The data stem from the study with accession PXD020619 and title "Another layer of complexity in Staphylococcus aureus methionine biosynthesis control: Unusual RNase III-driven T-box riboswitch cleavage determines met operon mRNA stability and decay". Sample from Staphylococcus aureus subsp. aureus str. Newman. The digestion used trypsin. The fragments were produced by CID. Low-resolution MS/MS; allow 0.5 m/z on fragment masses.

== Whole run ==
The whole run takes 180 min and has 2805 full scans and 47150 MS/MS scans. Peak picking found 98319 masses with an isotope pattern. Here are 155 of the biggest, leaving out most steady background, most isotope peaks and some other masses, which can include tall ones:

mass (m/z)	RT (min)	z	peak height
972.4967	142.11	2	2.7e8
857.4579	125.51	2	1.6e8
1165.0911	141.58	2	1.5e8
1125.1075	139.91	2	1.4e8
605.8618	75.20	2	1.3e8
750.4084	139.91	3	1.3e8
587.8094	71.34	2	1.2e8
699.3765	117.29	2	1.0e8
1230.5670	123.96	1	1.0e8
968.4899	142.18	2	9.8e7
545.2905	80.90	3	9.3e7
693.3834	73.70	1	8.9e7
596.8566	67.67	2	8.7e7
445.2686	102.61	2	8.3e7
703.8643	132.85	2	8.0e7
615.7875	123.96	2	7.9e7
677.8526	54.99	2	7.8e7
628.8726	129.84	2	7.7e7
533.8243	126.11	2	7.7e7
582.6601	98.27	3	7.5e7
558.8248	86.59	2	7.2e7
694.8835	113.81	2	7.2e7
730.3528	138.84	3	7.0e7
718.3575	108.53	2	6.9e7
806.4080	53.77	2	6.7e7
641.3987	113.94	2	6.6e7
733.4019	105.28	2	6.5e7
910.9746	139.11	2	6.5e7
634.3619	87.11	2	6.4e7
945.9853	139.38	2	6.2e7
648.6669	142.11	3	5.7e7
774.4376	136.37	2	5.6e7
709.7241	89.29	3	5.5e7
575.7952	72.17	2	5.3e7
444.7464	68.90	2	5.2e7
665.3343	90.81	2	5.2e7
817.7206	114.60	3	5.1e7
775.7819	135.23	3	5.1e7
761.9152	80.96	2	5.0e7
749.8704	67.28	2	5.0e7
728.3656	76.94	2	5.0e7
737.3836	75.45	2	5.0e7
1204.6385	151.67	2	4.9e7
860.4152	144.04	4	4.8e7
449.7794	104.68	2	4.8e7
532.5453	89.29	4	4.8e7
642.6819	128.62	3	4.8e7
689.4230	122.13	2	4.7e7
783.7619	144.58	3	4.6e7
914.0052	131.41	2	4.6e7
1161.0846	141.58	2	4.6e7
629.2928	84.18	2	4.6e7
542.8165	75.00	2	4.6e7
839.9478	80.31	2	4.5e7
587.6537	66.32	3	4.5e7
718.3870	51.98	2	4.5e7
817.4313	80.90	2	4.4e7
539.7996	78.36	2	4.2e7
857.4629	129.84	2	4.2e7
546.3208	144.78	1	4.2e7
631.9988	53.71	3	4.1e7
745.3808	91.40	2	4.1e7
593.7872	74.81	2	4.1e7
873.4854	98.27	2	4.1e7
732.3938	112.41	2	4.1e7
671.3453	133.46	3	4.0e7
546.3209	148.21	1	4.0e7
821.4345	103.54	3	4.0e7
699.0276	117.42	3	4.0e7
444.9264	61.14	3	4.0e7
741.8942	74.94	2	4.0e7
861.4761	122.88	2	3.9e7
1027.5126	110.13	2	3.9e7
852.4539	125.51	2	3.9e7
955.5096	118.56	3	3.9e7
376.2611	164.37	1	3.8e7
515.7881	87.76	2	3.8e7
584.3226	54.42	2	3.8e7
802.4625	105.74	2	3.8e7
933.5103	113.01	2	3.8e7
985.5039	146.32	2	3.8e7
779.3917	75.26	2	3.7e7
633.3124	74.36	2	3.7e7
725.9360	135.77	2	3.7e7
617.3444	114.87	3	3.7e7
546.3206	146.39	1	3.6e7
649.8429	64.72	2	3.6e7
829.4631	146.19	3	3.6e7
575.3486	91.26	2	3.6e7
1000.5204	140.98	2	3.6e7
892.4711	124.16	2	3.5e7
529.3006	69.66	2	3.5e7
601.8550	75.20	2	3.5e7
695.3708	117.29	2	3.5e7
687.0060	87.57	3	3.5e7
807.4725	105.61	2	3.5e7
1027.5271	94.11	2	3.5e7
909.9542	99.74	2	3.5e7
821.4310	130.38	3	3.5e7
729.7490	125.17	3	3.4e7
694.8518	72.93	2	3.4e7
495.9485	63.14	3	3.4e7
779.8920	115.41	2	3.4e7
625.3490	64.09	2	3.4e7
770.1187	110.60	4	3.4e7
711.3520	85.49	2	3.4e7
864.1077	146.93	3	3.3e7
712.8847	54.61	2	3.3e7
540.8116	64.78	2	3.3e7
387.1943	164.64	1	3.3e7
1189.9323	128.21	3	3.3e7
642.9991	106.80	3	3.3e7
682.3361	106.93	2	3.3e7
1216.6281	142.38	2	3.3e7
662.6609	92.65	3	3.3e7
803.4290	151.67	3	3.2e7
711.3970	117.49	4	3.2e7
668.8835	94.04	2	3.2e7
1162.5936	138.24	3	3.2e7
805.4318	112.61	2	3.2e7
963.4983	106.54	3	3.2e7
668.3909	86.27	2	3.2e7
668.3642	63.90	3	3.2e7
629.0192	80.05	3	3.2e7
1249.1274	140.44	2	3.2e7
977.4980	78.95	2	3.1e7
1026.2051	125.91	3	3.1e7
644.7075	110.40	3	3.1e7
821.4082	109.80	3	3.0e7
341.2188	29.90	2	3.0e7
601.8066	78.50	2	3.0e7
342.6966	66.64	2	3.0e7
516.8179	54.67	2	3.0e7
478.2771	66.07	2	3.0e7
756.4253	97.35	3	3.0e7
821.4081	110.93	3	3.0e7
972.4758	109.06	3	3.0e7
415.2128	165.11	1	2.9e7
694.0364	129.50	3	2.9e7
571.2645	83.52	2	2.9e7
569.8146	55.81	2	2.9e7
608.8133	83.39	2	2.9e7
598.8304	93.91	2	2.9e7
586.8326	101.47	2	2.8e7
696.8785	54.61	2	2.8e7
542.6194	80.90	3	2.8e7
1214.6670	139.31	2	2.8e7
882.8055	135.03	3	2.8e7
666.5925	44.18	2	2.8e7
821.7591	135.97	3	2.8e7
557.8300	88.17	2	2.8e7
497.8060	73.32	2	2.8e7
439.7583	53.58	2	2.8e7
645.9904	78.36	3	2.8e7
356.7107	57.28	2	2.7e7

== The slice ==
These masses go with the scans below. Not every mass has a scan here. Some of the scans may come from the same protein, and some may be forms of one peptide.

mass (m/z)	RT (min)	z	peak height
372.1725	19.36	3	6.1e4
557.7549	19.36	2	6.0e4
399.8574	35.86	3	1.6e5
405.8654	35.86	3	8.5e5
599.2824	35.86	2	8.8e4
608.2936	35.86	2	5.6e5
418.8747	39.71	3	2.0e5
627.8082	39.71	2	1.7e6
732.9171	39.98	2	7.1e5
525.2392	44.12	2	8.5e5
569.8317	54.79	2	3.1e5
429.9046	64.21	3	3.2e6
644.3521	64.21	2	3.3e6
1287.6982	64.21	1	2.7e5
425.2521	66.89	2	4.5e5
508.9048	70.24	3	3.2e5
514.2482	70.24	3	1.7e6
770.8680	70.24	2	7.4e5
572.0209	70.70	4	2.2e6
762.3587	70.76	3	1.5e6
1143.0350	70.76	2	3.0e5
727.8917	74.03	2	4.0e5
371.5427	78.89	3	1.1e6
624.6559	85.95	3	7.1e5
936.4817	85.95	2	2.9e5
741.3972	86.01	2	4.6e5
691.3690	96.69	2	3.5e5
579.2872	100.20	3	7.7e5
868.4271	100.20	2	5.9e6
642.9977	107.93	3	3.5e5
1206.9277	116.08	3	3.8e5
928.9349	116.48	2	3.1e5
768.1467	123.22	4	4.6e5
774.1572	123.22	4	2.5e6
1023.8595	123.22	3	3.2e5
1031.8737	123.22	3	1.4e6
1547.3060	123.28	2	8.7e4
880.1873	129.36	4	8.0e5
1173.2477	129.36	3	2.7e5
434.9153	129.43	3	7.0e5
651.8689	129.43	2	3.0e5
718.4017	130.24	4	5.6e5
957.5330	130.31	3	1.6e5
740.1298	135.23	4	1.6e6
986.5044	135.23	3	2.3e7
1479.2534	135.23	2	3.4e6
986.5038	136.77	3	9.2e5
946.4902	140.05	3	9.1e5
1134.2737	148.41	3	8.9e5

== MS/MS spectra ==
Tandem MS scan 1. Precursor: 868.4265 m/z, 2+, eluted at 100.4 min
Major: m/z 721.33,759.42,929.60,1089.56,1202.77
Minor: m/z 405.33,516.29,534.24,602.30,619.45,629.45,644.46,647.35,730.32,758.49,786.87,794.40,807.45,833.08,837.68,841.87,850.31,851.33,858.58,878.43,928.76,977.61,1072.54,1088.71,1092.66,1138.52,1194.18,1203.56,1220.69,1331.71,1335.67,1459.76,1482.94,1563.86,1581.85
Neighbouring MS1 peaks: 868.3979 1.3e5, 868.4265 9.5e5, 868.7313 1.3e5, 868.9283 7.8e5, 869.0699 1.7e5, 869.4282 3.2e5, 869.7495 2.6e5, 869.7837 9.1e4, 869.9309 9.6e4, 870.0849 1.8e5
Candidates, best first:
* YLQEIC[+57.0215]AVDQDFVK[+8.0142] (99%)
Protein: Elongation factor Ts (tsf, P64054)
Annotated peaks:
  405.33 b(3)
  534.24 b(4)
  619.45 a(5)
  629.45 b(5)-H2O
  644.46 y(5)
  647.35 b(5)
  730.32 y(12)++
  759.42 y(6)
  786.87 y(13)++
  807.45 b(6)
  858.58 y(7)
  878.43 b(7)
  929.60 y(8)
  977.61 b(8)
  1072.54 y(9)-NH3
  1089.56 y(9)
  1092.66 b(9)
  1202.77 y(10)
  1220.69 b(10)
  1331.71 y(11)
  1335.67 b(11)
  1459.76 y(12)
  1482.94 b(12)
  1563.86 b(13)-H2O
  1581.85 b(13)

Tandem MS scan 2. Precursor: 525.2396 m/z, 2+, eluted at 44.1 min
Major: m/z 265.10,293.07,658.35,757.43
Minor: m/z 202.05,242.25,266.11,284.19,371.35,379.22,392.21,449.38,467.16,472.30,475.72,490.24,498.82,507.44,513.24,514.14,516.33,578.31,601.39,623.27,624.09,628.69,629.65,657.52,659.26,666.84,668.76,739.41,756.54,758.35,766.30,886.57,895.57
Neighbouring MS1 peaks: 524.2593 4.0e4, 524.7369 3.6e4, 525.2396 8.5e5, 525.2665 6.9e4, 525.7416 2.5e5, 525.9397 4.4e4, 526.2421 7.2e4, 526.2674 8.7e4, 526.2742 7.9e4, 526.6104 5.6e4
Candidates, best first:
* YEVGEGMEK[+8.0142] (99%)
Protein: Elongation factor Ts (tsf, P64054)
Annotated peaks:
  265.10 a(2)
  284.19 y(2)
  293.07 b(2)
  392.21 b(3)
  472.30 y(4)
  516.33 parent-H2O++
  578.31 b(5)
  601.39 y(5)
  658.35 y(6)
  659.26 y(6) iso1
  757.43 y(7)
  758.35 y(7) iso1
  886.57 y(8)

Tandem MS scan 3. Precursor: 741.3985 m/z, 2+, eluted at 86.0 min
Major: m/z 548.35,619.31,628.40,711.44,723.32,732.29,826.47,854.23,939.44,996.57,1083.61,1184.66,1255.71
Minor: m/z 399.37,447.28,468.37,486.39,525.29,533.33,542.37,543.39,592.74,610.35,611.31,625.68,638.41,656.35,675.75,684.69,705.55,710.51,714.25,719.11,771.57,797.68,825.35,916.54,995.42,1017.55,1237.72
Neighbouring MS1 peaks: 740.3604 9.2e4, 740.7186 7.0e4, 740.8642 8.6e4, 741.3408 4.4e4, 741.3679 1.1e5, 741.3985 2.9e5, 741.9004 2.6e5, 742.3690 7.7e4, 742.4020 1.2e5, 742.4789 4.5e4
Candidates, best first:
* LLATSGIDYTYVR[+10.0083] (99%)
Protein: Uncharacterized protein (NWMN_0387, A0A0H3K6Z2)
Annotated peaks:
  399.37 b(4)
  447.28 y(3)
  468.37 b(5)-H2O
  486.39 b(5)
  525.29 b(6)-H2O
  533.33 y(9)-H2O++
  542.37 y(9)++
  543.39 b(6)
  548.35 y(4)
  592.74 y(10)++
  628.40 y(11)++
  638.41 b(7)-H2O
  656.35 b(7)
  711.44 y(5)
  732.29 parent-H2O++
  771.57 b(8)
  826.47 y(6)
  916.54 b(9)-H2O
  939.44 y(7)
  996.57 y(8)
  1017.55 b(10)-H2O
  1083.61 y(9)
  1184.66 y(10)
  1237.72 y(11)-H2O
  1255.71 y(11)

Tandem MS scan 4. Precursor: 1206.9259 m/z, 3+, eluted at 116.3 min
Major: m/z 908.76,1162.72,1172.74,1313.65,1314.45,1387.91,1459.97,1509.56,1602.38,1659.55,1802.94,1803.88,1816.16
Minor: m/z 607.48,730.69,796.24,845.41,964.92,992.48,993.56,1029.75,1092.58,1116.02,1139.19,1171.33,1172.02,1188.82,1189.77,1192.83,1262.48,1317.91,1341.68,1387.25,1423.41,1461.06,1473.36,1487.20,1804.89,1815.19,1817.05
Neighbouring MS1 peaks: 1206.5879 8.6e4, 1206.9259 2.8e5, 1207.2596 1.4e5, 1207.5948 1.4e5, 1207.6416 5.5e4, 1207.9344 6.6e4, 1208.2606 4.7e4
Candidates, best first:
* YHDADATAFGYEYGQIPQM[+15.9949]PVAFQSSKPLIEK picked at isotope +1 (80%)
* YHDADATAFGYEYGQIPQMPVAFQSSKP[+15.9949]LIEK picked at isotope +1 (5%)
The fragments leave the site open.
Protein: 5'-methylthioadenosine/S-adenosylhomocysteine nucleosidase (mtnN, A6QHE1)
Annotated peaks (first sequence):
  796.24 y(14)++
  845.41 b(8)
  908.76 y(16)++
  992.48 b(9)
  1029.75 y(9)
  1139.19 y(20)++
  1313.65 y(23)++ or a(12)
  1341.68 b(12)
  1387.25 y(24)++
  1473.36 y(26)++
  1659.55 y(30)++
  1802.94 b(16)
  1803.88 b(16) iso1
  1816.16 y(16)
  1817.05 y(16) iso1

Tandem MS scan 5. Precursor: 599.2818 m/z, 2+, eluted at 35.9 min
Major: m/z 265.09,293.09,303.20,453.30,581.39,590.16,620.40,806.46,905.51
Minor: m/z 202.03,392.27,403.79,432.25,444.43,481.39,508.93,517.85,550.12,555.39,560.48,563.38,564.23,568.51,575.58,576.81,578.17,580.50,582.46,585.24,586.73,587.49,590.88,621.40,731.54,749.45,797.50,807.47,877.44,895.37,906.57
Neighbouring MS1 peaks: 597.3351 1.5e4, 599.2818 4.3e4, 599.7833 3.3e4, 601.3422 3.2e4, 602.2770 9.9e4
Against scan 2, this peptide measures about 148.08 Da heavier. Recurring here: scan 2's b(2), b(3) and b(5). Moved by the same mass: that scan's y(2) to 432.25 (y(3) here), y(4) to 620.40 (y(5) here), y(5) to 749.45 (y(6) here), y(6) to 806.46 (y(7) here), y(7) to 905.51 (y(8) here).
Candidates, best first:
* YEVGEGMEKR (99%)
Protein: Elongation factor Ts (tsf, P64054)
Annotated peaks:
  265.09 a(2)
  293.09 b(2)
  303.20 y(2)
  392.27 b(3)
  403.79 y(7)++
  432.25 y(3)
  453.30 y(8)++
  508.93 y(9)-H2O++
  517.85 y(9)++
  563.38 y(4)
  578.17 b(5)
  590.16 parent-H2O++
  620.40 y(5)
  621.40 y(5) iso1
  749.45 y(6)
  806.46 y(7)
  807.47 y(7) iso1
  877.44 b(8)-H2O
  895.37 b(8)
  905.51 y(8)
  906.57 y(8) iso1

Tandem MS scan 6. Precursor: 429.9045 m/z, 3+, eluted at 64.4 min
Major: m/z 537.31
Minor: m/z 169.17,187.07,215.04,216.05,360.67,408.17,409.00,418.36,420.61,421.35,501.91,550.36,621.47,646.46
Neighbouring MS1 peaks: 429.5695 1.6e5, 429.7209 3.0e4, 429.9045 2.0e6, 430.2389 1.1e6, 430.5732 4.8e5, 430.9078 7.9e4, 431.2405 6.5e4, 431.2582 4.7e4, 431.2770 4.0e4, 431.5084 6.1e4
Candidates, best first:
* DVAMHIAAINPK[+8.0142] (85%)
Protein: Elongation factor Ts (tsf, P64054)
Annotated peaks:
  187.07 a(2)
  215.04 b(2)
  501.91 y(9)++
  537.31 y(10)++
  621.47 y(6)

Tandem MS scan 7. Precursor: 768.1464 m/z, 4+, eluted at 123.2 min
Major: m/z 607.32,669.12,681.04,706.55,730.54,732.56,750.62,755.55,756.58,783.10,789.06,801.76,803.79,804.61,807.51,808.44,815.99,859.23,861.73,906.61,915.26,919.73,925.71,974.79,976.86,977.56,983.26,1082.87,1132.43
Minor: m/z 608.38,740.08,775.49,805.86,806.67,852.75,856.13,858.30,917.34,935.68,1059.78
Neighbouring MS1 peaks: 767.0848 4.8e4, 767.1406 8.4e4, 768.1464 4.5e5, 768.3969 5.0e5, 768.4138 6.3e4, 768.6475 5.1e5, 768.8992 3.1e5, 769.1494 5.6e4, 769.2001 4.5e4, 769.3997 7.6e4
Candidates, best first:
* KYLQEIC[+57.0215]AVDQDFVKNPDVTVEAFLK (99%)
Protein: Elongation factor Ts (tsf, P64054)
Annotated peaks:
  607.32 y(5)
  608.38 y(5) iso1
  681.04 y(12)++
  706.55 y(6)
  730.54 y(13)++
  732.56 b(12)++
  775.49 b(6)
  789.06 b(20)+++
  803.79 y(21)+++ or y(14)++
  805.86 b(13)++
  807.51 y(7)
  808.44 y(7) iso1
  861.73 y(15)++
  906.61 y(8)
  919.73 b(15)++
  925.71 y(16)++
  935.68 b(7)
  976.86 b(16)++
  983.26 y(17)++
  1082.87 b(18)++
  1132.43 b(19)++

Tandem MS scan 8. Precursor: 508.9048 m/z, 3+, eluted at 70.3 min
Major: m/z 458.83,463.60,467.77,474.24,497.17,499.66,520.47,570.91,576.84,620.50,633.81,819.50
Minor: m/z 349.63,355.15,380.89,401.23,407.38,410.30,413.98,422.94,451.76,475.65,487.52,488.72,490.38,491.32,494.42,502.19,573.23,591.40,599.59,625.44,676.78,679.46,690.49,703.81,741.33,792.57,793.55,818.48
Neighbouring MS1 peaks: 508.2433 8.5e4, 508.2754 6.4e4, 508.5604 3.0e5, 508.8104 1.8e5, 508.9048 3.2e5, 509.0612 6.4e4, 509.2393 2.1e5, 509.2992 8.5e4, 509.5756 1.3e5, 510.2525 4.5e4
Candidates, best first:
* EENFADEVKGQMK (99%)
Protein: Elongation factor Ts (tsf, P64054)
Annotated peaks:
  458.83 b(8)-H2O++ or y(8)-H2O++
  463.60 y(4)
  467.77 b(8)++ or y(8)++
  520.47 b(4)
  576.84 y(10)++
  818.48 b(7)-NH3
  819.50 y(7)

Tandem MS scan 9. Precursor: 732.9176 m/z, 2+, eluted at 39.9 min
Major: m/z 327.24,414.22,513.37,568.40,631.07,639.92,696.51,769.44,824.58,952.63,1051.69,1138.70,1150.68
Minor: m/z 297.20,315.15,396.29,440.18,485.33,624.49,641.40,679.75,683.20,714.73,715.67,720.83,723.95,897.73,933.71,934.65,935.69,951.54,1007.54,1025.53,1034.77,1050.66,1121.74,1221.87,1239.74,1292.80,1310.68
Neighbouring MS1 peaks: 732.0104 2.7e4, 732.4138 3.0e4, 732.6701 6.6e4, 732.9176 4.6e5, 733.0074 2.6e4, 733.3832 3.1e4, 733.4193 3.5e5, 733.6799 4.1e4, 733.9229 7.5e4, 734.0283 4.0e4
Candidates, best first:
* VSQVVQQQQLTAK[+8.0142] (99%)
Protein: 5'-methylthioadenosine/S-adenosylhomocysteine nucleosidase (mtnN, A6QHE1)
Annotated peaks:
  297.20 b(3)-H2O
  315.15 b(3)
  327.24 y(3)
  396.29 b(4)-H2O
  414.22 b(4)
  485.33 a(5)
  513.37 b(5)
  568.40 y(5)
  631.07 y(11)-H2O++
  639.92 y(11)++
  641.40 b(6)
  696.51 y(6)
  723.95 parent-H2O++
  769.44 b(7)
  824.58 y(7)
  934.65 y(8)-H2O
  952.63 y(8)
  1007.54 b(9)-H2O
  1025.53 b(9)
  1034.77 y(9)-NH3
  1051.69 y(9)
  1121.74 b(10)-NH3
  1138.70 b(10)
  1150.68 y(10)
  1239.74 b(11)
  1292.80 b(12)-H2O
  1310.68 b(12)

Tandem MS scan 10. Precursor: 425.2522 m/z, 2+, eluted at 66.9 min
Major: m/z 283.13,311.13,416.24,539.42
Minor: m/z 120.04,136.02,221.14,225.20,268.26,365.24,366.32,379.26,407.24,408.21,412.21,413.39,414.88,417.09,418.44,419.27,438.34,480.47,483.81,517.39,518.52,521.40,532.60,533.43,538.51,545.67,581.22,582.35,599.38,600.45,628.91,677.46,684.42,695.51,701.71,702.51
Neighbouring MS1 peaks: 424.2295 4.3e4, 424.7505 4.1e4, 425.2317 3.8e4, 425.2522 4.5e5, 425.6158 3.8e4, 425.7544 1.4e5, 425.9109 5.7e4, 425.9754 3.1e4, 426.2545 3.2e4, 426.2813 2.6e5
Candidates, best first:
* FYTGILK[+8.0142] (99%)
Protein: 5'-methylthioadenosine/S-adenosylhomocysteine nucleosidase (mtnN, A6QHE1)
Annotated peaks:
  136.02 Y immonium
  268.26 y(2)
  283.13 a(2)
  311.13 b(2)
  412.21 b(3)
  416.24 parent-H2O++
  438.34 y(4)
  539.42 y(5)
  677.46 b(6)-H2O
  684.42 y(6)-H2O
  695.51 b(6)
  702.51 y(6)

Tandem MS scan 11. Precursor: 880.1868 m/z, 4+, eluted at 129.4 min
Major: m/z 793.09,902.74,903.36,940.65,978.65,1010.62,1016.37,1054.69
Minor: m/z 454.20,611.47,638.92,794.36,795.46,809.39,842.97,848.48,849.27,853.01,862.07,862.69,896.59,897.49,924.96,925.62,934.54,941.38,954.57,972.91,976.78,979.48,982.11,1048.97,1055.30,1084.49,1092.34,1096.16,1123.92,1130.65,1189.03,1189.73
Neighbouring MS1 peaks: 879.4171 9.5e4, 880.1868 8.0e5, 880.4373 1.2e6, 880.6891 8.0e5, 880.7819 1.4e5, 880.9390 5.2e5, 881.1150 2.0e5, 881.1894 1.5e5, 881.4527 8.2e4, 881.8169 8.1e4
Candidates, best first:
* ENIDLNIYR[+10.0083]PLFGNGSSPDEWK[+8.0142]DEVPSIER[+10.0083] (99%)
Protein: DinB-like domain-containing protein (NWMN_2591, A0A0H3KAS7)
Annotated peaks:
  454.20 b(4)-H2O
  611.47 y(5)
  638.92 y(10)++
  793.09 y(21)+++
  794.36 b(7)-H2O
  795.46 b(7)-H2O iso1
  809.39 y(13)++
  848.48 y(22)+++
  853.01 y(14)++
  896.59 y(15)++
  902.74 y(23)+++
  924.96 y(16)++
  940.65 y(24)+++
  954.57 y(8)
  978.65 y(25)+++
  982.11 y(17)++
  1010.62 y(18)++
  1016.37 y(26)+++
  1054.69 y(27)+++
  1084.49 y(19)++
  1092.34 y(28)+++
  1189.03 y(21)++

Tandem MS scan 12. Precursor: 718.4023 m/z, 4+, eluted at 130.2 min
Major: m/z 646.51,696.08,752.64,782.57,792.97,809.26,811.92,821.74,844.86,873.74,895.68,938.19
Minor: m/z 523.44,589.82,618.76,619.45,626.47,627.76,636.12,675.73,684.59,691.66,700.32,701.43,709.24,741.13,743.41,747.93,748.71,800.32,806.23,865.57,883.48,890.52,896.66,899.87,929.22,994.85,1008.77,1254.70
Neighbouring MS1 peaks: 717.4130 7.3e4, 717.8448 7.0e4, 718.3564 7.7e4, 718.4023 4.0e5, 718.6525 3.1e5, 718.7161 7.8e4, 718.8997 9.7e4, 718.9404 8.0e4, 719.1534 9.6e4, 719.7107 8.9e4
Candidates, best first:
* QPIVGC[+57.0215]NNLEELLVLNAIHIPLHAGK[+8.0142] (99%)
Protein: DinB-like domain-containing protein (NWMN_2591, A0A0H3KAS7)
Annotated peaks:
  589.82 y(11)++
  646.51 y(12)++
  696.08 y(13)++
  741.13 b(13)++
  743.41 y(7)
  752.64 y(14)++
  792.97 y(21)+++
  809.26 y(15)++
  811.92 y(22)+++
  873.74 y(16)++
  883.48 b(8)
  929.22 y(17)-H2O++
  938.19 y(17)++
  994.85 y(18)++
  1254.70 b(11)

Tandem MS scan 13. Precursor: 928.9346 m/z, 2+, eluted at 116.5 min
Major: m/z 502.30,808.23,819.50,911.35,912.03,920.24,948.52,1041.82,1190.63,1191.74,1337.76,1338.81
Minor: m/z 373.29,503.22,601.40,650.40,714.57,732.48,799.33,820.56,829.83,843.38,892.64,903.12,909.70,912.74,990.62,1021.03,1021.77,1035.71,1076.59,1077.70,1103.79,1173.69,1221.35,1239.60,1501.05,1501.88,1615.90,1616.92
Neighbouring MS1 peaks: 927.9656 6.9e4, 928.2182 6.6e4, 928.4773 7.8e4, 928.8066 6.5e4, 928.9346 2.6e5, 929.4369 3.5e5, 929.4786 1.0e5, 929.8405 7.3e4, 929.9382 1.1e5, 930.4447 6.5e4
Candidates, best first:
* QLDYFNQESMVEAFK[+8.0142] (99%)
Protein: Uncharacterized protein (NWMN_0387, A0A0H3K6Z2)
Annotated peaks:
  373.29 y(3)
  502.30 y(4) or b(4)-H2O
  601.40 y(5)
  650.40 b(5)-NH3
  714.57 y(6)-H2O
  732.48 y(6)
  808.23 y(13)++
  819.50 y(7)
  820.56 y(7) iso1
  920.24 parent-H2O++
  948.52 y(8)
  1076.59 y(9)
  1077.70 y(9) iso1
  1173.69 y(10)-NH3
  1190.63 y(10)
  1191.74 y(10) iso1
  1239.60 b(10)-NH3
  1337.76 y(11)
  1338.81 y(11) iso1
  1615.90 y(13)
  1616.92 y(13) iso1

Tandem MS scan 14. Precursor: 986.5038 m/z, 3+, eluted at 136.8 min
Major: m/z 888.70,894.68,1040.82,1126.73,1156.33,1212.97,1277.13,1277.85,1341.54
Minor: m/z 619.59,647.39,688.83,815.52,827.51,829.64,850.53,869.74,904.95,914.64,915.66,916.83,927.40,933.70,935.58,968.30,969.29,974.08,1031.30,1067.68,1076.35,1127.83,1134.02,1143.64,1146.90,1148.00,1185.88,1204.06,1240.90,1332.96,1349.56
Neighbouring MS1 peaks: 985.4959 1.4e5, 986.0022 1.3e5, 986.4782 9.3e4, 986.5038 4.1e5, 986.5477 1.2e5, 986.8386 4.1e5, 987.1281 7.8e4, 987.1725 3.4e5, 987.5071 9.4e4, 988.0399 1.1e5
Candidates, best first:
* YLQEIC[+57.0215]AVDQDFVK[+8.0142]NPDVTVEAFLK[+8.0142] (99%)
Protein: Elongation factor Ts (tsf, P64054)
Annotated peaks:
  647.39 b(5)
  815.52 y(7)
  869.74 y(15)++
  888.70 y(23)-H2O+++
  894.68 y(23)+++
  914.64 y(8)
  933.70 y(16)++
  1040.82 y(18)++
  1076.35 y(19)++
  1126.73 y(10)
  1127.83 y(10) iso1
  1156.33 y(20)++
  1212.97 y(21)++
  1240.90 y(11)
  1277.13 y(22)++
  1341.54 y(23)++

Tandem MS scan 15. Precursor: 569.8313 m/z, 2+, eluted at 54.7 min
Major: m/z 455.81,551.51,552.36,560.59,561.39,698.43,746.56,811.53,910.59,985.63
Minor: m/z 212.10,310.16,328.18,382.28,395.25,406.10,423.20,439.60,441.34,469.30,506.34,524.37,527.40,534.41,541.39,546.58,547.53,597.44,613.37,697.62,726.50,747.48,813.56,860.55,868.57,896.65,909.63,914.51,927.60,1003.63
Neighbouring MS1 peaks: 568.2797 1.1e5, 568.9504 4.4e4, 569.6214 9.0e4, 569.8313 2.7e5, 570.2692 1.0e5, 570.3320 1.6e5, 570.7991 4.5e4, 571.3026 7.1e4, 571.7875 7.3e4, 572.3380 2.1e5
Candidates, best first:
* EVVITQSGIGK[+8.0142] (99%)
Protein: 5'-methylthioadenosine/S-adenosylhomocysteine nucleosidase (mtnN, A6QHE1)
Annotated peaks:
  212.10 y(2)
  310.16 b(3)-H2O
  328.18 b(3)
  382.28 y(4)
  441.34 b(4)
  455.81 y(9)++
  469.30 y(5)
  524.37 b(5)-H2O
  560.59 parent-H2O++
  597.44 y(6)
  698.43 y(7)
  811.53 y(8)
  909.63 b(9)-H2O
  910.59 y(9)
  927.60 b(9)

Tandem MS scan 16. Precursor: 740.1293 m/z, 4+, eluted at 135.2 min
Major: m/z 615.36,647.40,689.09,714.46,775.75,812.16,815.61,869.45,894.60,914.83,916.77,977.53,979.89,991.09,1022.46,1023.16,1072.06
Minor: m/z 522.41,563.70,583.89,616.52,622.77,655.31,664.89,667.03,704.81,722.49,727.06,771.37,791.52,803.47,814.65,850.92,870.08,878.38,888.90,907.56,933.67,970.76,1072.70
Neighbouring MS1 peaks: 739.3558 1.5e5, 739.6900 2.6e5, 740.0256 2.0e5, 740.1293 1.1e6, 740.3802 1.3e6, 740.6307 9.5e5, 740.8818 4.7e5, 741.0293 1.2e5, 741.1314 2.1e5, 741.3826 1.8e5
Same neutral mass as scan 14, in a different charge state, but 2 min earlier. Shared peaks include that scan's b(5), y(7), y(15)++ and y(16)++.
Candidates, best first:
* YLQEIC[+57.0215]AVDQDFVK[+8.0142]NPDVTVEAFLK[+8.0142] (99%)
Protein: Elongation factor Ts (tsf, P64054)
Annotated peaks:
  615.36 y(5)
  616.52 y(5) iso1
  647.40 b(5)
  689.09 y(12)++
  714.46 y(6)
  771.37 y(20)+++
  791.52 b(13)++
  812.16 y(14)++
  815.61 y(7)
  869.45 y(15)++
  878.38 b(7)
  907.56 b(15)-H2O++
  916.77 b(15)++
  933.67 y(16)++
  977.53 b(8)
  991.09 y(17)++
  1022.46 b(17)++
  1072.06 b(18)++

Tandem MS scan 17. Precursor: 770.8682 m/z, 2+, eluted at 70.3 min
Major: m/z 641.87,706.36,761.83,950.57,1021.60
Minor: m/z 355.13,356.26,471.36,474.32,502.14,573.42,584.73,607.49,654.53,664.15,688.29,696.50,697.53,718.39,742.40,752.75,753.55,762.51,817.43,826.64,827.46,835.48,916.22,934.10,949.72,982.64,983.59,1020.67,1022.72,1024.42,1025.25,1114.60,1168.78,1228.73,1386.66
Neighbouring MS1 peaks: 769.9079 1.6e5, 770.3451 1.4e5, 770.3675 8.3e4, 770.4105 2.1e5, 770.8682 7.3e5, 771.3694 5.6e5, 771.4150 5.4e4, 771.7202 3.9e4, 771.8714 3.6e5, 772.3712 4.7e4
Candidates, best first:
* EENFADEVK[+8.0142]GQMK[+8.0142] (99%)
Protein: Elongation factor Ts (tsf, P64054)
Annotated peaks:
  355.13 b(3)-H2O
  471.36 y(4)
  573.42 b(5)-H2O
  607.49 y(5)
  641.87 y(11)++
  688.29 b(6)-H2O
  697.53 y(12)-H2O++
  706.36 b(6)
  761.83 parent-H2O++
  817.43 b(7)-H2O
  835.48 y(7) or b(7)
  950.57 y(8)
  1021.60 y(9)
  1022.72 y(9) iso1
  1168.78 y(10)
  1386.66 b(12)

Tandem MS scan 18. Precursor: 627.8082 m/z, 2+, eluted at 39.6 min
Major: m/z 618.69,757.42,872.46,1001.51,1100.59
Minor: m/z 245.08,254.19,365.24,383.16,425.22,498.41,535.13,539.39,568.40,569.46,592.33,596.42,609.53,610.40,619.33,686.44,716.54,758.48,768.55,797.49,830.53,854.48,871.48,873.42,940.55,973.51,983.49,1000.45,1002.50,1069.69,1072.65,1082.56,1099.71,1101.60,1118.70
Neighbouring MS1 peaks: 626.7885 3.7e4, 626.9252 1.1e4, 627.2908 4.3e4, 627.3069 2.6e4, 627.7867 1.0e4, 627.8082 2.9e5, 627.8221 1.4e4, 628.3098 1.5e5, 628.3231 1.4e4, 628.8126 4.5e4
Candidates, best first:
* R[+10.0083]EENFADEVK[+8.0142] (99%)
Protein: Elongation factor Ts (tsf, P64054)
Annotated peaks:
  254.19 y(2)
  365.24 y(3)-H2O
  383.16 y(3)
  425.22 b(3)
  498.41 y(4)
  539.39 b(4)
  569.46 y(5)
  618.69 parent-H2O++
  686.44 b(5)
  716.54 y(6)
  757.42 b(6)
  758.48 b(6) iso1
  830.53 y(7)
  854.48 b(7)-H2O
  872.46 b(7)
  873.42 b(7) iso1
  973.51 a(8)
  983.49 b(8)-H2O
  1001.51 b(8)
  1002.50 b(8) iso1
  1072.65 a(9)
  1082.56 b(9)-H2O
  1100.59 b(9)
  1101.60 b(9) iso1

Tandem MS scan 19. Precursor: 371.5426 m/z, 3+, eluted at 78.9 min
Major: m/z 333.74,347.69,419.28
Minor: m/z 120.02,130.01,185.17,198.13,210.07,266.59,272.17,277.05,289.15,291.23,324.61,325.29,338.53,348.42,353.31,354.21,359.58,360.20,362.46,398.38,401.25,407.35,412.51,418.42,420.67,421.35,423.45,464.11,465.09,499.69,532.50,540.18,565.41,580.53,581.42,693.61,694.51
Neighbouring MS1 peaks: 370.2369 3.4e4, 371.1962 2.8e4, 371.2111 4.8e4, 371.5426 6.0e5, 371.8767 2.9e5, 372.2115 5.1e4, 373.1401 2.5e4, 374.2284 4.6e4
Candidates, best first:
* FYTGILKDR (80%)
Protein: 5'-methylthioadenosine/S-adenosylhomocysteine nucleosidase (mtnN, A6QHE1), if the peptide is right
Annotated peaks:
  272.17 y(2)-H2O
  347.69 b(6)++
  401.25 y(3)-NH3
  418.42 y(3)

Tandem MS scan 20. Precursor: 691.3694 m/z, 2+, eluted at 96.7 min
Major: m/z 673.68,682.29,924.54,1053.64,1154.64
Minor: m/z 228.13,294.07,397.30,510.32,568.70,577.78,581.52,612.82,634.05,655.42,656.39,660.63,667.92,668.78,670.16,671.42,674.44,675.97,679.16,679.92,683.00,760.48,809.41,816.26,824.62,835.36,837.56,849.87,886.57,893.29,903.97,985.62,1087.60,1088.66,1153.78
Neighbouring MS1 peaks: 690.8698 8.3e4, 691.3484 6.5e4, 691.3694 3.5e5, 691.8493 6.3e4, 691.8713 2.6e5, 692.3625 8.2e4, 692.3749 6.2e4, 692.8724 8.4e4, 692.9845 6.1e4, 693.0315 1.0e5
Candidates, best first:
* NLTEDDLAIELK[+8.0142] (99%)
Protein: DinB-like domain-containing protein (NWMN_2591, A0A0H3KAS7)
Annotated peaks:
  228.13 b(2)
  397.30 y(3)
  510.32 y(4)
  577.78 y(10)++
  581.52 y(5)
  682.29 parent-H2O++
  809.41 y(7)
  924.54 y(8)
  985.62 b(9)
  1053.64 y(9)
  1154.64 y(10)

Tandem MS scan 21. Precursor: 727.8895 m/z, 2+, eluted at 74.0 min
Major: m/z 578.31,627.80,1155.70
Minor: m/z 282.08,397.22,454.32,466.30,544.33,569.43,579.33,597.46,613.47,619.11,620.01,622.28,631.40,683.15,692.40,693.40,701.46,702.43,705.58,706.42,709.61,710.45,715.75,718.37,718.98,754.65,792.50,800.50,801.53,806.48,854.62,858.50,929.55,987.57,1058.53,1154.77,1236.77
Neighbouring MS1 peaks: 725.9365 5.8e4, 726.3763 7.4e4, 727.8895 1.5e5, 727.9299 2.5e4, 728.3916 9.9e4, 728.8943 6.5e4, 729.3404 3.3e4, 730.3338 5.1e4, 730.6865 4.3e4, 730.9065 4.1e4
Candidates, best first:
* ISVPAEGVASFNQK[+8.0142] (99%)
Protein: Isochorismatase family protein (NWMN_1856, A0A0H3K9A7)
Annotated peaks:
  282.08 b(3)-H2O
  544.33 y(4)
  578.31 y(11)++
  613.47 y(5)-H2O
  627.80 y(12)++
  631.40 y(5)
  702.43 y(6)
  718.98 parent-H2O++
  801.53 y(7)
  806.48 b(9)-H2O
  858.50 y(8)
  987.57 y(9)
  1155.70 y(11)
  1236.77 y(12)-H2O

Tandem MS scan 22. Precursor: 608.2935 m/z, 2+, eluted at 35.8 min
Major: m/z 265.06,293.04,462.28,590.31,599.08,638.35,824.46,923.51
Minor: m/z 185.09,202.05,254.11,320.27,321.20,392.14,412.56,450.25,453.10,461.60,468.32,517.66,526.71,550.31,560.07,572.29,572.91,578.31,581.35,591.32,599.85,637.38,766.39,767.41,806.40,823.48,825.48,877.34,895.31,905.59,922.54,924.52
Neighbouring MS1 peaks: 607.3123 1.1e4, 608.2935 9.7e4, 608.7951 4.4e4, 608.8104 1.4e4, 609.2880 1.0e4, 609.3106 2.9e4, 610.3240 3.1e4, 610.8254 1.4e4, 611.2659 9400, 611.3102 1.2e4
Relative to scan 5, this peptide measures about 18.02 Da heavier. Recurring here: that scan's b(2), b(3), b(5) and b(8). Moved by the same mass: scan 5's y(2) to 321.20, y(3) to 450.25, y(4) to 581.35, y(5) to 638.35, y(6) to 767.41.
Candidates, best first:
* YEVGEGMEK[+8.0142]R[+10.0083] (99%)
Protein: Elongation factor Ts (tsf, P64054)
Annotated peaks:
  185.09 y(1)
  265.06 a(2)
  293.04 b(2)
  321.20 y(2)
  392.14 b(3)
  412.56 y(7)++
  450.25 y(3)
  462.28 y(8)++
  526.71 y(9)++
  550.31 a(5)
  578.31 b(5)
  581.35 y(4)
  599.08 parent-H2O++
  638.35 y(5)
  766.39 b(7)
  767.41 y(6)
  806.40 y(7)-H2O
  824.46 y(7)
  825.48 y(7) iso1
  877.34 b(8)-H2O
  895.31 b(8)
  905.59 y(8)-H2O
  923.51 y(8)
  924.52 y(8) iso1

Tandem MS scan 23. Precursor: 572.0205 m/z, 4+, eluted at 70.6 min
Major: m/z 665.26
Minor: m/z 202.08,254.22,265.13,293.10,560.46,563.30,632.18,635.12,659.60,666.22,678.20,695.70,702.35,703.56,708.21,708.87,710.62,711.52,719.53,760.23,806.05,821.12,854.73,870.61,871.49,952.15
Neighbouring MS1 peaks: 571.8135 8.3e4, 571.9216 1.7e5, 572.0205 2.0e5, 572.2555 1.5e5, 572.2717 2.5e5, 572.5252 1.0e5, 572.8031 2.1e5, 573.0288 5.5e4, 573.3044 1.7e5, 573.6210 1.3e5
Candidates, best first:
* YEVGEGMEK[+8.0142]R[+10.0083]EENFADEVK[+8.0142] (99%)
Protein: Elongation factor Ts (tsf, P64054)
Annotated peaks:
  254.22 y(2)
  265.13 a(2)
  293.10 b(2)
  632.18 y(16)+++
  665.26 y(17)+++
  702.35 y(18)-H2O+++ or y(18)-NH3+++
  708.21 y(18)+++

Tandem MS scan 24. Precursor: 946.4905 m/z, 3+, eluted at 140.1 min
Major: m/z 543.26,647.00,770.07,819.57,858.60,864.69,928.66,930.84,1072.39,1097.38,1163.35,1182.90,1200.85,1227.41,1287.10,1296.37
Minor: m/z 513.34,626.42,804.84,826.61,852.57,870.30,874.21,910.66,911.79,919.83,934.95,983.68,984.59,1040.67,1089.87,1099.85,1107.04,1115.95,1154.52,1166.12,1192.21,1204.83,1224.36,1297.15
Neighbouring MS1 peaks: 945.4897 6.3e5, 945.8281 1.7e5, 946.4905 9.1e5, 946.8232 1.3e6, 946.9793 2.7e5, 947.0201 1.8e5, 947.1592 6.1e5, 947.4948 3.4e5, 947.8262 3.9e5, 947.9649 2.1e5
Candidates, best first:
* VFPELNSLVGHTLMVTDGTSLLGADDK[+8.0142] (90%)
Protein: Peptidase T (pepT, A6QF52)
Annotated peaks:
  513.34 y(5)
  626.42 y(6)
  647.00 y(19)+++
  770.07 b(14)++
  819.57 b(15)++
  826.61 y(8)
  864.69 y(25)+++
  870.30 b(16)++
  919.83 y(18)++
  1107.04 b(21)++
  1163.35 b(22)++
  1200.85 y(12)
  1227.41 b(24)++
  1296.37 y(25)++

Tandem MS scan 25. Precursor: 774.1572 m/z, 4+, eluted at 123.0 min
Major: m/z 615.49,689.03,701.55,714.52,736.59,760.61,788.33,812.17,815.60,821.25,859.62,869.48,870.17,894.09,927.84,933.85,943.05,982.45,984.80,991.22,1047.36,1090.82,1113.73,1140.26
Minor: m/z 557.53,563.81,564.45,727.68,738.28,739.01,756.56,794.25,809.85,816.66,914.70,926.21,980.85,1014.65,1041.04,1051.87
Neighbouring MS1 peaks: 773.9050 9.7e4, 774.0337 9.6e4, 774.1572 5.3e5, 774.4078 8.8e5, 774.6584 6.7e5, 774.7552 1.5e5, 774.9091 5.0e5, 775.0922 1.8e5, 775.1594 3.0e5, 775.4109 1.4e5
Against scan 14, this peptide measures about 136.11 Da heavier. Recurring here: that scan's y(7), y(8), y(15)++ and y(16)++.
Candidates, best first:
* K[+8.0142]YLQEIC[+57.0215]AVDQDFVK[+8.0142]NPDVTVEAFLK[+8.0142] (99%)
Protein: Elongation factor Ts (tsf, P64054)
Annotated peaks:
  557.53 b(9)++
  615.49 y(5)
  714.52 y(6)
  736.59 b(12)++
  809.85 b(13)++
  812.17 y(14)++
  815.60 y(7)
  816.66 y(7) iso1
  859.62 b(14)++
  869.48 y(15)++
  914.70 y(8)
  927.84 b(15)++
  933.85 y(16)++
  984.80 b(16)++
  991.22 y(17)++
  1014.65 b(8)
  1090.82 b(18)++
  1113.73 b(9)
  1140.26 b(19)++

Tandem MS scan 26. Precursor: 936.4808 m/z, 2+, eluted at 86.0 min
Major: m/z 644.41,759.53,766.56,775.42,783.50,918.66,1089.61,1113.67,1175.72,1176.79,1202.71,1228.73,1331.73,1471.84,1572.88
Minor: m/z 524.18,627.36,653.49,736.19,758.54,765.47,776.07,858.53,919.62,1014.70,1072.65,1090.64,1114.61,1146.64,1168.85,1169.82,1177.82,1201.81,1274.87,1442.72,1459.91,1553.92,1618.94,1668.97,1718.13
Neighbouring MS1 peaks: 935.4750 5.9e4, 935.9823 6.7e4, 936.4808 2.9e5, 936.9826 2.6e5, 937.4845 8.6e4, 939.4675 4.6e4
Compared with scan 1, this peptide measures about 136.11 Da heavier. Shared peaks include scan 1's y(5), y(6), y(7), y(9), y(10), y(11) and y(12). Moved by the same mass: scan 1's b(5) to 783.50 (b(6) here), b(7) to 1014.70 (b(8) here), b(8) to 1113.67 (b(9) here), b(9) to 1228.73 (b(10) here), b(11) to 1471.84 (b(12) here).
Candidates, best first:
* K[+8.0142]YLQEIC[+57.0215]AVDQDFVK[+8.0142] (99%)
Protein: Elongation factor Ts (tsf, P64054)
Annotated peaks:
  627.36 y(5)-NH3
  644.41 y(5)
  653.49 b(5)-NH3
  759.53 y(6)
  765.47 b(6)-H2O
  766.56 b(6)-NH3
  783.50 b(6)
  858.53 y(7)
  1014.70 b(8)
  1072.65 y(9)-NH3
  1089.61 y(9)
  1090.64 y(9) iso1
  1113.67 b(9)
  1114.61 b(9) iso1
  1202.71 y(10)
  1228.73 b(10)
  1331.73 y(11)
  1442.72 y(12)-NH3
  1459.91 y(12)
  1471.84 b(12)
  1572.88 y(13)
  1618.94 b(13)

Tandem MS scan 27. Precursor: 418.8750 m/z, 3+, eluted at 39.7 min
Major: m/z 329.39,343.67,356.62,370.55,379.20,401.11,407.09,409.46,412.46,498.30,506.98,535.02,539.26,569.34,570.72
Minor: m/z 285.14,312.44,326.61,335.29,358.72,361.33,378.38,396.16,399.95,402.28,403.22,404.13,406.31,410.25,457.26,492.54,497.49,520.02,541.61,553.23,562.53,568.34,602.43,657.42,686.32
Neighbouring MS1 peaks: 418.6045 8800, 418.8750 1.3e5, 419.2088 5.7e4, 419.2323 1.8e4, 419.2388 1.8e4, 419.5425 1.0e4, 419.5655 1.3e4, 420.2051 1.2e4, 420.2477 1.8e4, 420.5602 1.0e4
Candidates, best first:
* R[+10.0083]EENFADEVK[+8.0142] (25%)
Protein: Elongation factor Ts (tsf, P64054), if the peptide is right
Annotated peaks:
  285.14 y(5)++
  343.67 b(5)++
  358.72 y(6)++
  379.20 b(6)++
  498.30 y(4)
  539.26 b(4)
  569.34 y(5)
  686.32 b(5)

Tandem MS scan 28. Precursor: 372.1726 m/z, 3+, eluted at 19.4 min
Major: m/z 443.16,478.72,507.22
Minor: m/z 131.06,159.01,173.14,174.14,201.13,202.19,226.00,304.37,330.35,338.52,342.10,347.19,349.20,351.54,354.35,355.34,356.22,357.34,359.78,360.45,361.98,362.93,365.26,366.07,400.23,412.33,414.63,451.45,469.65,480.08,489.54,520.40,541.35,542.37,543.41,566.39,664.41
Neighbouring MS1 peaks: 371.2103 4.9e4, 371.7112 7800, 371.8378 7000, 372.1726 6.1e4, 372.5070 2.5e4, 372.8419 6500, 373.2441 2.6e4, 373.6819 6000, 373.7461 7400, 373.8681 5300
Candidates, best first:
* TGAGMMDC[+57.0215]K[+8.0142]K[+8.0142] (99%)
Protein: Elongation factor Ts (tsf, P64054)
Annotated peaks:
  131.06 a(2)
  159.01 b(2)
  349.20 y(5)++
  414.63 y(6)++
  443.16 y(7)++
  478.72 y(8)++
  507.22 y(9)++

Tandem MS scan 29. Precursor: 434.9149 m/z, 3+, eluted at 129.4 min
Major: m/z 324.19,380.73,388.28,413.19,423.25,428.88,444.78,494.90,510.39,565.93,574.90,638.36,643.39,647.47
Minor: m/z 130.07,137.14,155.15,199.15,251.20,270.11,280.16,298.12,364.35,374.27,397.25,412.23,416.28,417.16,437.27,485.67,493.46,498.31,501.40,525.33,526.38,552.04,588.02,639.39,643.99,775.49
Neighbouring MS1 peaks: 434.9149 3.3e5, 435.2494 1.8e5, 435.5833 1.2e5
Candidates, best first:
* QWDLLHLLEK[+8.0142] (99%)
Protein: Peptidase T (pepT, A6QF52)
Annotated peaks:
  137.14 y(1)-H2O
  155.15 y(1)
  199.15 y(3)++
  298.12 b(2)-NH3
  324.19 y(5)++
  380.73 y(6)++
  388.28 b(6)-H2O++
  397.25 y(3) or b(6)++
  412.23 b(3)-H2O
  413.19 b(3)-NH3
  437.27 y(7)++
  444.78 b(7)-H2O++
  493.46 y(4)-NH3
  494.90 y(8)++
  501.40 b(8)-H2O++
  510.39 y(4)
  525.33 b(4)-H2O
  565.93 b(9)-H2O++
  574.90 b(9)++
  588.02 y(9)++
  638.36 b(5)-H2O
  647.47 y(5)
  775.49 b(6)-H2O

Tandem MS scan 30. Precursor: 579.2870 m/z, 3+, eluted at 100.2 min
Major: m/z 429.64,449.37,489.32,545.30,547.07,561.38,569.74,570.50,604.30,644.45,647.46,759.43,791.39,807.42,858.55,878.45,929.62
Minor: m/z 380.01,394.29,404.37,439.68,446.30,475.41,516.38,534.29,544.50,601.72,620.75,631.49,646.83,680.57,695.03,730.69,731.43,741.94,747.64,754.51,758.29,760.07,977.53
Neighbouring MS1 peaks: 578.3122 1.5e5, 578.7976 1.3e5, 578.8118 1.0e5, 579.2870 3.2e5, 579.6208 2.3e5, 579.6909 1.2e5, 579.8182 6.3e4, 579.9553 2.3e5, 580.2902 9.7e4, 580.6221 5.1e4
Same neutral mass as scan 1, at another charge and at about the same time. Shared peaks include scan 1's b(6), b(7), b(8), y(5), y(6), y(7), y(8) and y(12)++.
Candidates, best first:
* YLQEIC[+57.0215]AVDQDFVK[+8.0142] (99%)
Protein: Elongation factor Ts (tsf, P64054)
Annotated peaks:
  429.64 y(7)++
  489.32 b(8)++
  516.38 y(4)
  534.29 b(4)
  545.30 y(9)++
  547.07 b(9)++
  644.45 y(5)
  647.46 b(5)
  730.69 y(12)++
  741.94 b(12)++
  759.43 y(6)
  791.39 b(13)++
  807.42 b(6)
  858.55 y(7)
  878.45 b(7)
  929.62 y(8)
  977.53 b(8)

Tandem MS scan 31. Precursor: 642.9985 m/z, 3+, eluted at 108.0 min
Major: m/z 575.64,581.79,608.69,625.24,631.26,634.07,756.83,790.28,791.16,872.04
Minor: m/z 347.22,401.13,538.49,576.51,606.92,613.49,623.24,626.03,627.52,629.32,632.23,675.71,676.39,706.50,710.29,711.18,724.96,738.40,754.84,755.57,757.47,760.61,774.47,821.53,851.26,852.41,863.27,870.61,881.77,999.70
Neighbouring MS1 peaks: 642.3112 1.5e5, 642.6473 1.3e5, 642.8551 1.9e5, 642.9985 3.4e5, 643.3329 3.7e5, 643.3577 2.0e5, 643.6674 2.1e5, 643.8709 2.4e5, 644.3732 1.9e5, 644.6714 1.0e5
Candidates, best first:
* ALTETDGDIDK[+8.0142]AIDYLR[+10.0083] (85%)
Protein: Elongation factor Ts (tsf, P64054)
Annotated peaks:
  581.79 y(15)+++
  631.26 b(6)
  632.23 b(6) iso1
  676.39 b(13)++
  706.50 y(12)++
  724.96 b(14)-H2O++
  756.83 y(13)++
  760.61 y(6)
  821.53 y(14)++
  872.04 y(15)++ or b(16)++

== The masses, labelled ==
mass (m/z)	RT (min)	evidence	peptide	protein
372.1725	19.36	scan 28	TGAGMMDC[+57.0215]K[+8.0142]K[+8.0142]	tsf
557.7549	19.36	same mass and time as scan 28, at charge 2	TGAGMMDC[+57.0215]K[+8.0142]K[+8.0142]	tsf
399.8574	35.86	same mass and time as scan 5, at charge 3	YEVGEGMEKR	tsf
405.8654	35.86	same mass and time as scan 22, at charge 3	YEVGEGMEK[+8.0142]R[+10.0083]	tsf
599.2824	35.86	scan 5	YEVGEGMEKR	tsf
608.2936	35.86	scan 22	YEVGEGMEK[+8.0142]R[+10.0083]	tsf
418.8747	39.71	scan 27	R[+10.0083]EENFADEVK[+8.0142] (only a guess)	tsf, if the peptide is right
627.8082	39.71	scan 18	R[+10.0083]EENFADEVK[+8.0142]	tsf
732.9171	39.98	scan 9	VSQVVQQQQLTAK[+8.0142]	mtnN
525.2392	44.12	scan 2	YEVGEGMEK[+8.0142]	tsf
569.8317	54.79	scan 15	EVVITQSGIGK[+8.0142]	mtnN
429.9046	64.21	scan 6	DVAMHIAAINPK[+8.0142]	tsf
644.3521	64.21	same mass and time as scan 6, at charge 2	DVAMHIAAINPK[+8.0142]	tsf
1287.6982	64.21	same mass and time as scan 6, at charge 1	DVAMHIAAINPK[+8.0142]	tsf
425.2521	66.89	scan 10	FYTGILK[+8.0142]	mtnN
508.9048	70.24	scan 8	EENFADEVKGQMK	tsf
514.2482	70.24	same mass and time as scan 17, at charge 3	EENFADEVK[+8.0142]GQMK[+8.0142]	tsf
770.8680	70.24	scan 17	EENFADEVK[+8.0142]GQMK[+8.0142]	tsf
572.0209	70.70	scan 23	YEVGEGMEK[+8.0142]R[+10.0083]EENFADEVK[+8.0142]	tsf
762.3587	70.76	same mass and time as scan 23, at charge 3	YEVGEGMEK[+8.0142]R[+10.0083]EENFADEVK[+8.0142]	tsf
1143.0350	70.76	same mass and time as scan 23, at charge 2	YEVGEGMEK[+8.0142]R[+10.0083]EENFADEVK[+8.0142]	tsf
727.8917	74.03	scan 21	ISVPAEGVASFNQK[+8.0142]	Isochorismatase family protein (A0A0H3K9A7)
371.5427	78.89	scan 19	FYTGILKDR (uncertain)	mtnN, if the peptide is right
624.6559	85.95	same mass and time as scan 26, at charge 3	K[+8.0142]YLQEIC[+57.0215]AVDQDFVK[+8.0142]	tsf
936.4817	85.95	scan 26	K[+8.0142]YLQEIC[+57.0215]AVDQDFVK[+8.0142]	tsf
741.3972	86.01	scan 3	LLATSGIDYTYVR[+10.0083]	Uncharacterized protein (A0A0H3K6Z2)
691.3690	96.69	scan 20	NLTEDDLAIELK[+8.0142]	DinB-like domain-containing protein (A0A0H3KAS7)
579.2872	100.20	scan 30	YLQEIC[+57.0215]AVDQDFVK[+8.0142]	tsf
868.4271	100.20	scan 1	YLQEIC[+57.0215]AVDQDFVK[+8.0142]	tsf
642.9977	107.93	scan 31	ALTETDGDIDK[+8.0142]AIDYLR[+10.0083]	tsf
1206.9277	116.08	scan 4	YHDADATAFGYEYGQIPQM[+15.9949]PVAFQSSKPLIEK picked at isotope +1 (site uncertain)	mtnN
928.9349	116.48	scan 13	QLDYFNQESMVEAFK[+8.0142]	Uncharacterized protein (A0A0H3K6Z2)
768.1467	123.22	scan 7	KYLQEIC[+57.0215]AVDQDFVKNPDVTVEAFLK	tsf
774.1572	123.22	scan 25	K[+8.0142]YLQEIC[+57.0215]AVDQDFVK[+8.0142]NPDVTVEAFLK[+8.0142]	tsf
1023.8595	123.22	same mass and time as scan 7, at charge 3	KYLQEIC[+57.0215]AVDQDFVKNPDVTVEAFLK	tsf
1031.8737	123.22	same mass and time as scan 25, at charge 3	K[+8.0142]YLQEIC[+57.0215]AVDQDFVK[+8.0142]NPDVTVEAFLK[+8.0142]	tsf
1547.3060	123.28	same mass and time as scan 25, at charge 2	K[+8.0142]YLQEIC[+57.0215]AVDQDFVK[+8.0142]NPDVTVEAFLK[+8.0142]	tsf
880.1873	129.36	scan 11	ENIDLNIYR[+10.0083]PLFGNGSSPDEWK[+8.0142]DEVPSIER[+10.0083]	DinB-like domain-containing protein (A0A0H3KAS7)
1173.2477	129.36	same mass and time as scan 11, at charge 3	ENIDLNIYR[+10.0083]PLFGNGSSPDEWK[+8.0142]DEVPSIER[+10.0083]	DinB-like domain-containing protein (A0A0H3KAS7)
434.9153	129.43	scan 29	QWDLLHLLEK[+8.0142]	pepT
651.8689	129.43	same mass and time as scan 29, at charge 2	QWDLLHLLEK[+8.0142]	pepT
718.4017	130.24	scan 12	QPIVGC[+57.0215]NNLEELLVLNAIHIPLHAGK[+8.0142]	DinB-like domain-containing protein (A0A0H3KAS7)
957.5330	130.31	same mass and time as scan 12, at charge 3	QPIVGC[+57.0215]NNLEELLVLNAIHIPLHAGK[+8.0142]	DinB-like domain-containing protein (A0A0H3KAS7)
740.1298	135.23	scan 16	YLQEIC[+57.0215]AVDQDFVK[+8.0142]NPDVTVEAFLK[+8.0142]	tsf
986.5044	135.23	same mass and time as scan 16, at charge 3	YLQEIC[+57.0215]AVDQDFVK[+8.0142]NPDVTVEAFLK[+8.0142]	tsf
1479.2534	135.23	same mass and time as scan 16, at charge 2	YLQEIC[+57.0215]AVDQDFVK[+8.0142]NPDVTVEAFLK[+8.0142]	tsf
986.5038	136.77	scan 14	YLQEIC[+57.0215]AVDQDFVK[+8.0142]NPDVTVEAFLK[+8.0142]	tsf
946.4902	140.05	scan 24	VFPELNSLVGHTLMVTDGTSLLGADDK[+8.0142]	pepT
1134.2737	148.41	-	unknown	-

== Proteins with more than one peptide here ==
- Scans 1, 2, 5, 6, 7, 8, 14, 16, 17, 18, 22, 23, 25, 26, 28, 30 and 31: 12 peptides of Elongation factor Ts (tsf, P64054). These scans cover residues 16-42, 180-191, 234-259 and 271-293 of its 293 residues. Scan 27 may belong here too.
- Scans 3 and 13: 2 peptides of Uncharacterized protein (NWMN_0387, A0A0H3K6Z2). These scans cover residues 50-64 and 127-139 of its 281 residues.
- Scans 4, 9, 10 and 15: 4 peptides of 5'-methylthioadenosine/S-adenosylhomocysteine nucleosidase (mtnN, A6QHE1). These scans cover residues 32-38, 41-51 and 96-140 of its 228 residues. Scan 19 may belong here too.
- Scans 11, 12 and 20: 3 peptides of DinB-like domain-containing protein (NWMN_2591, A0A0H3KAS7). These scans cover residues 62-91 and 105-142 of its 154 residues.
- Scans 24 and 29: 2 peptides of Peptidase T (pepT, A6QF52). These scans cover residues 32-41 and 116-142 of its 408 residues.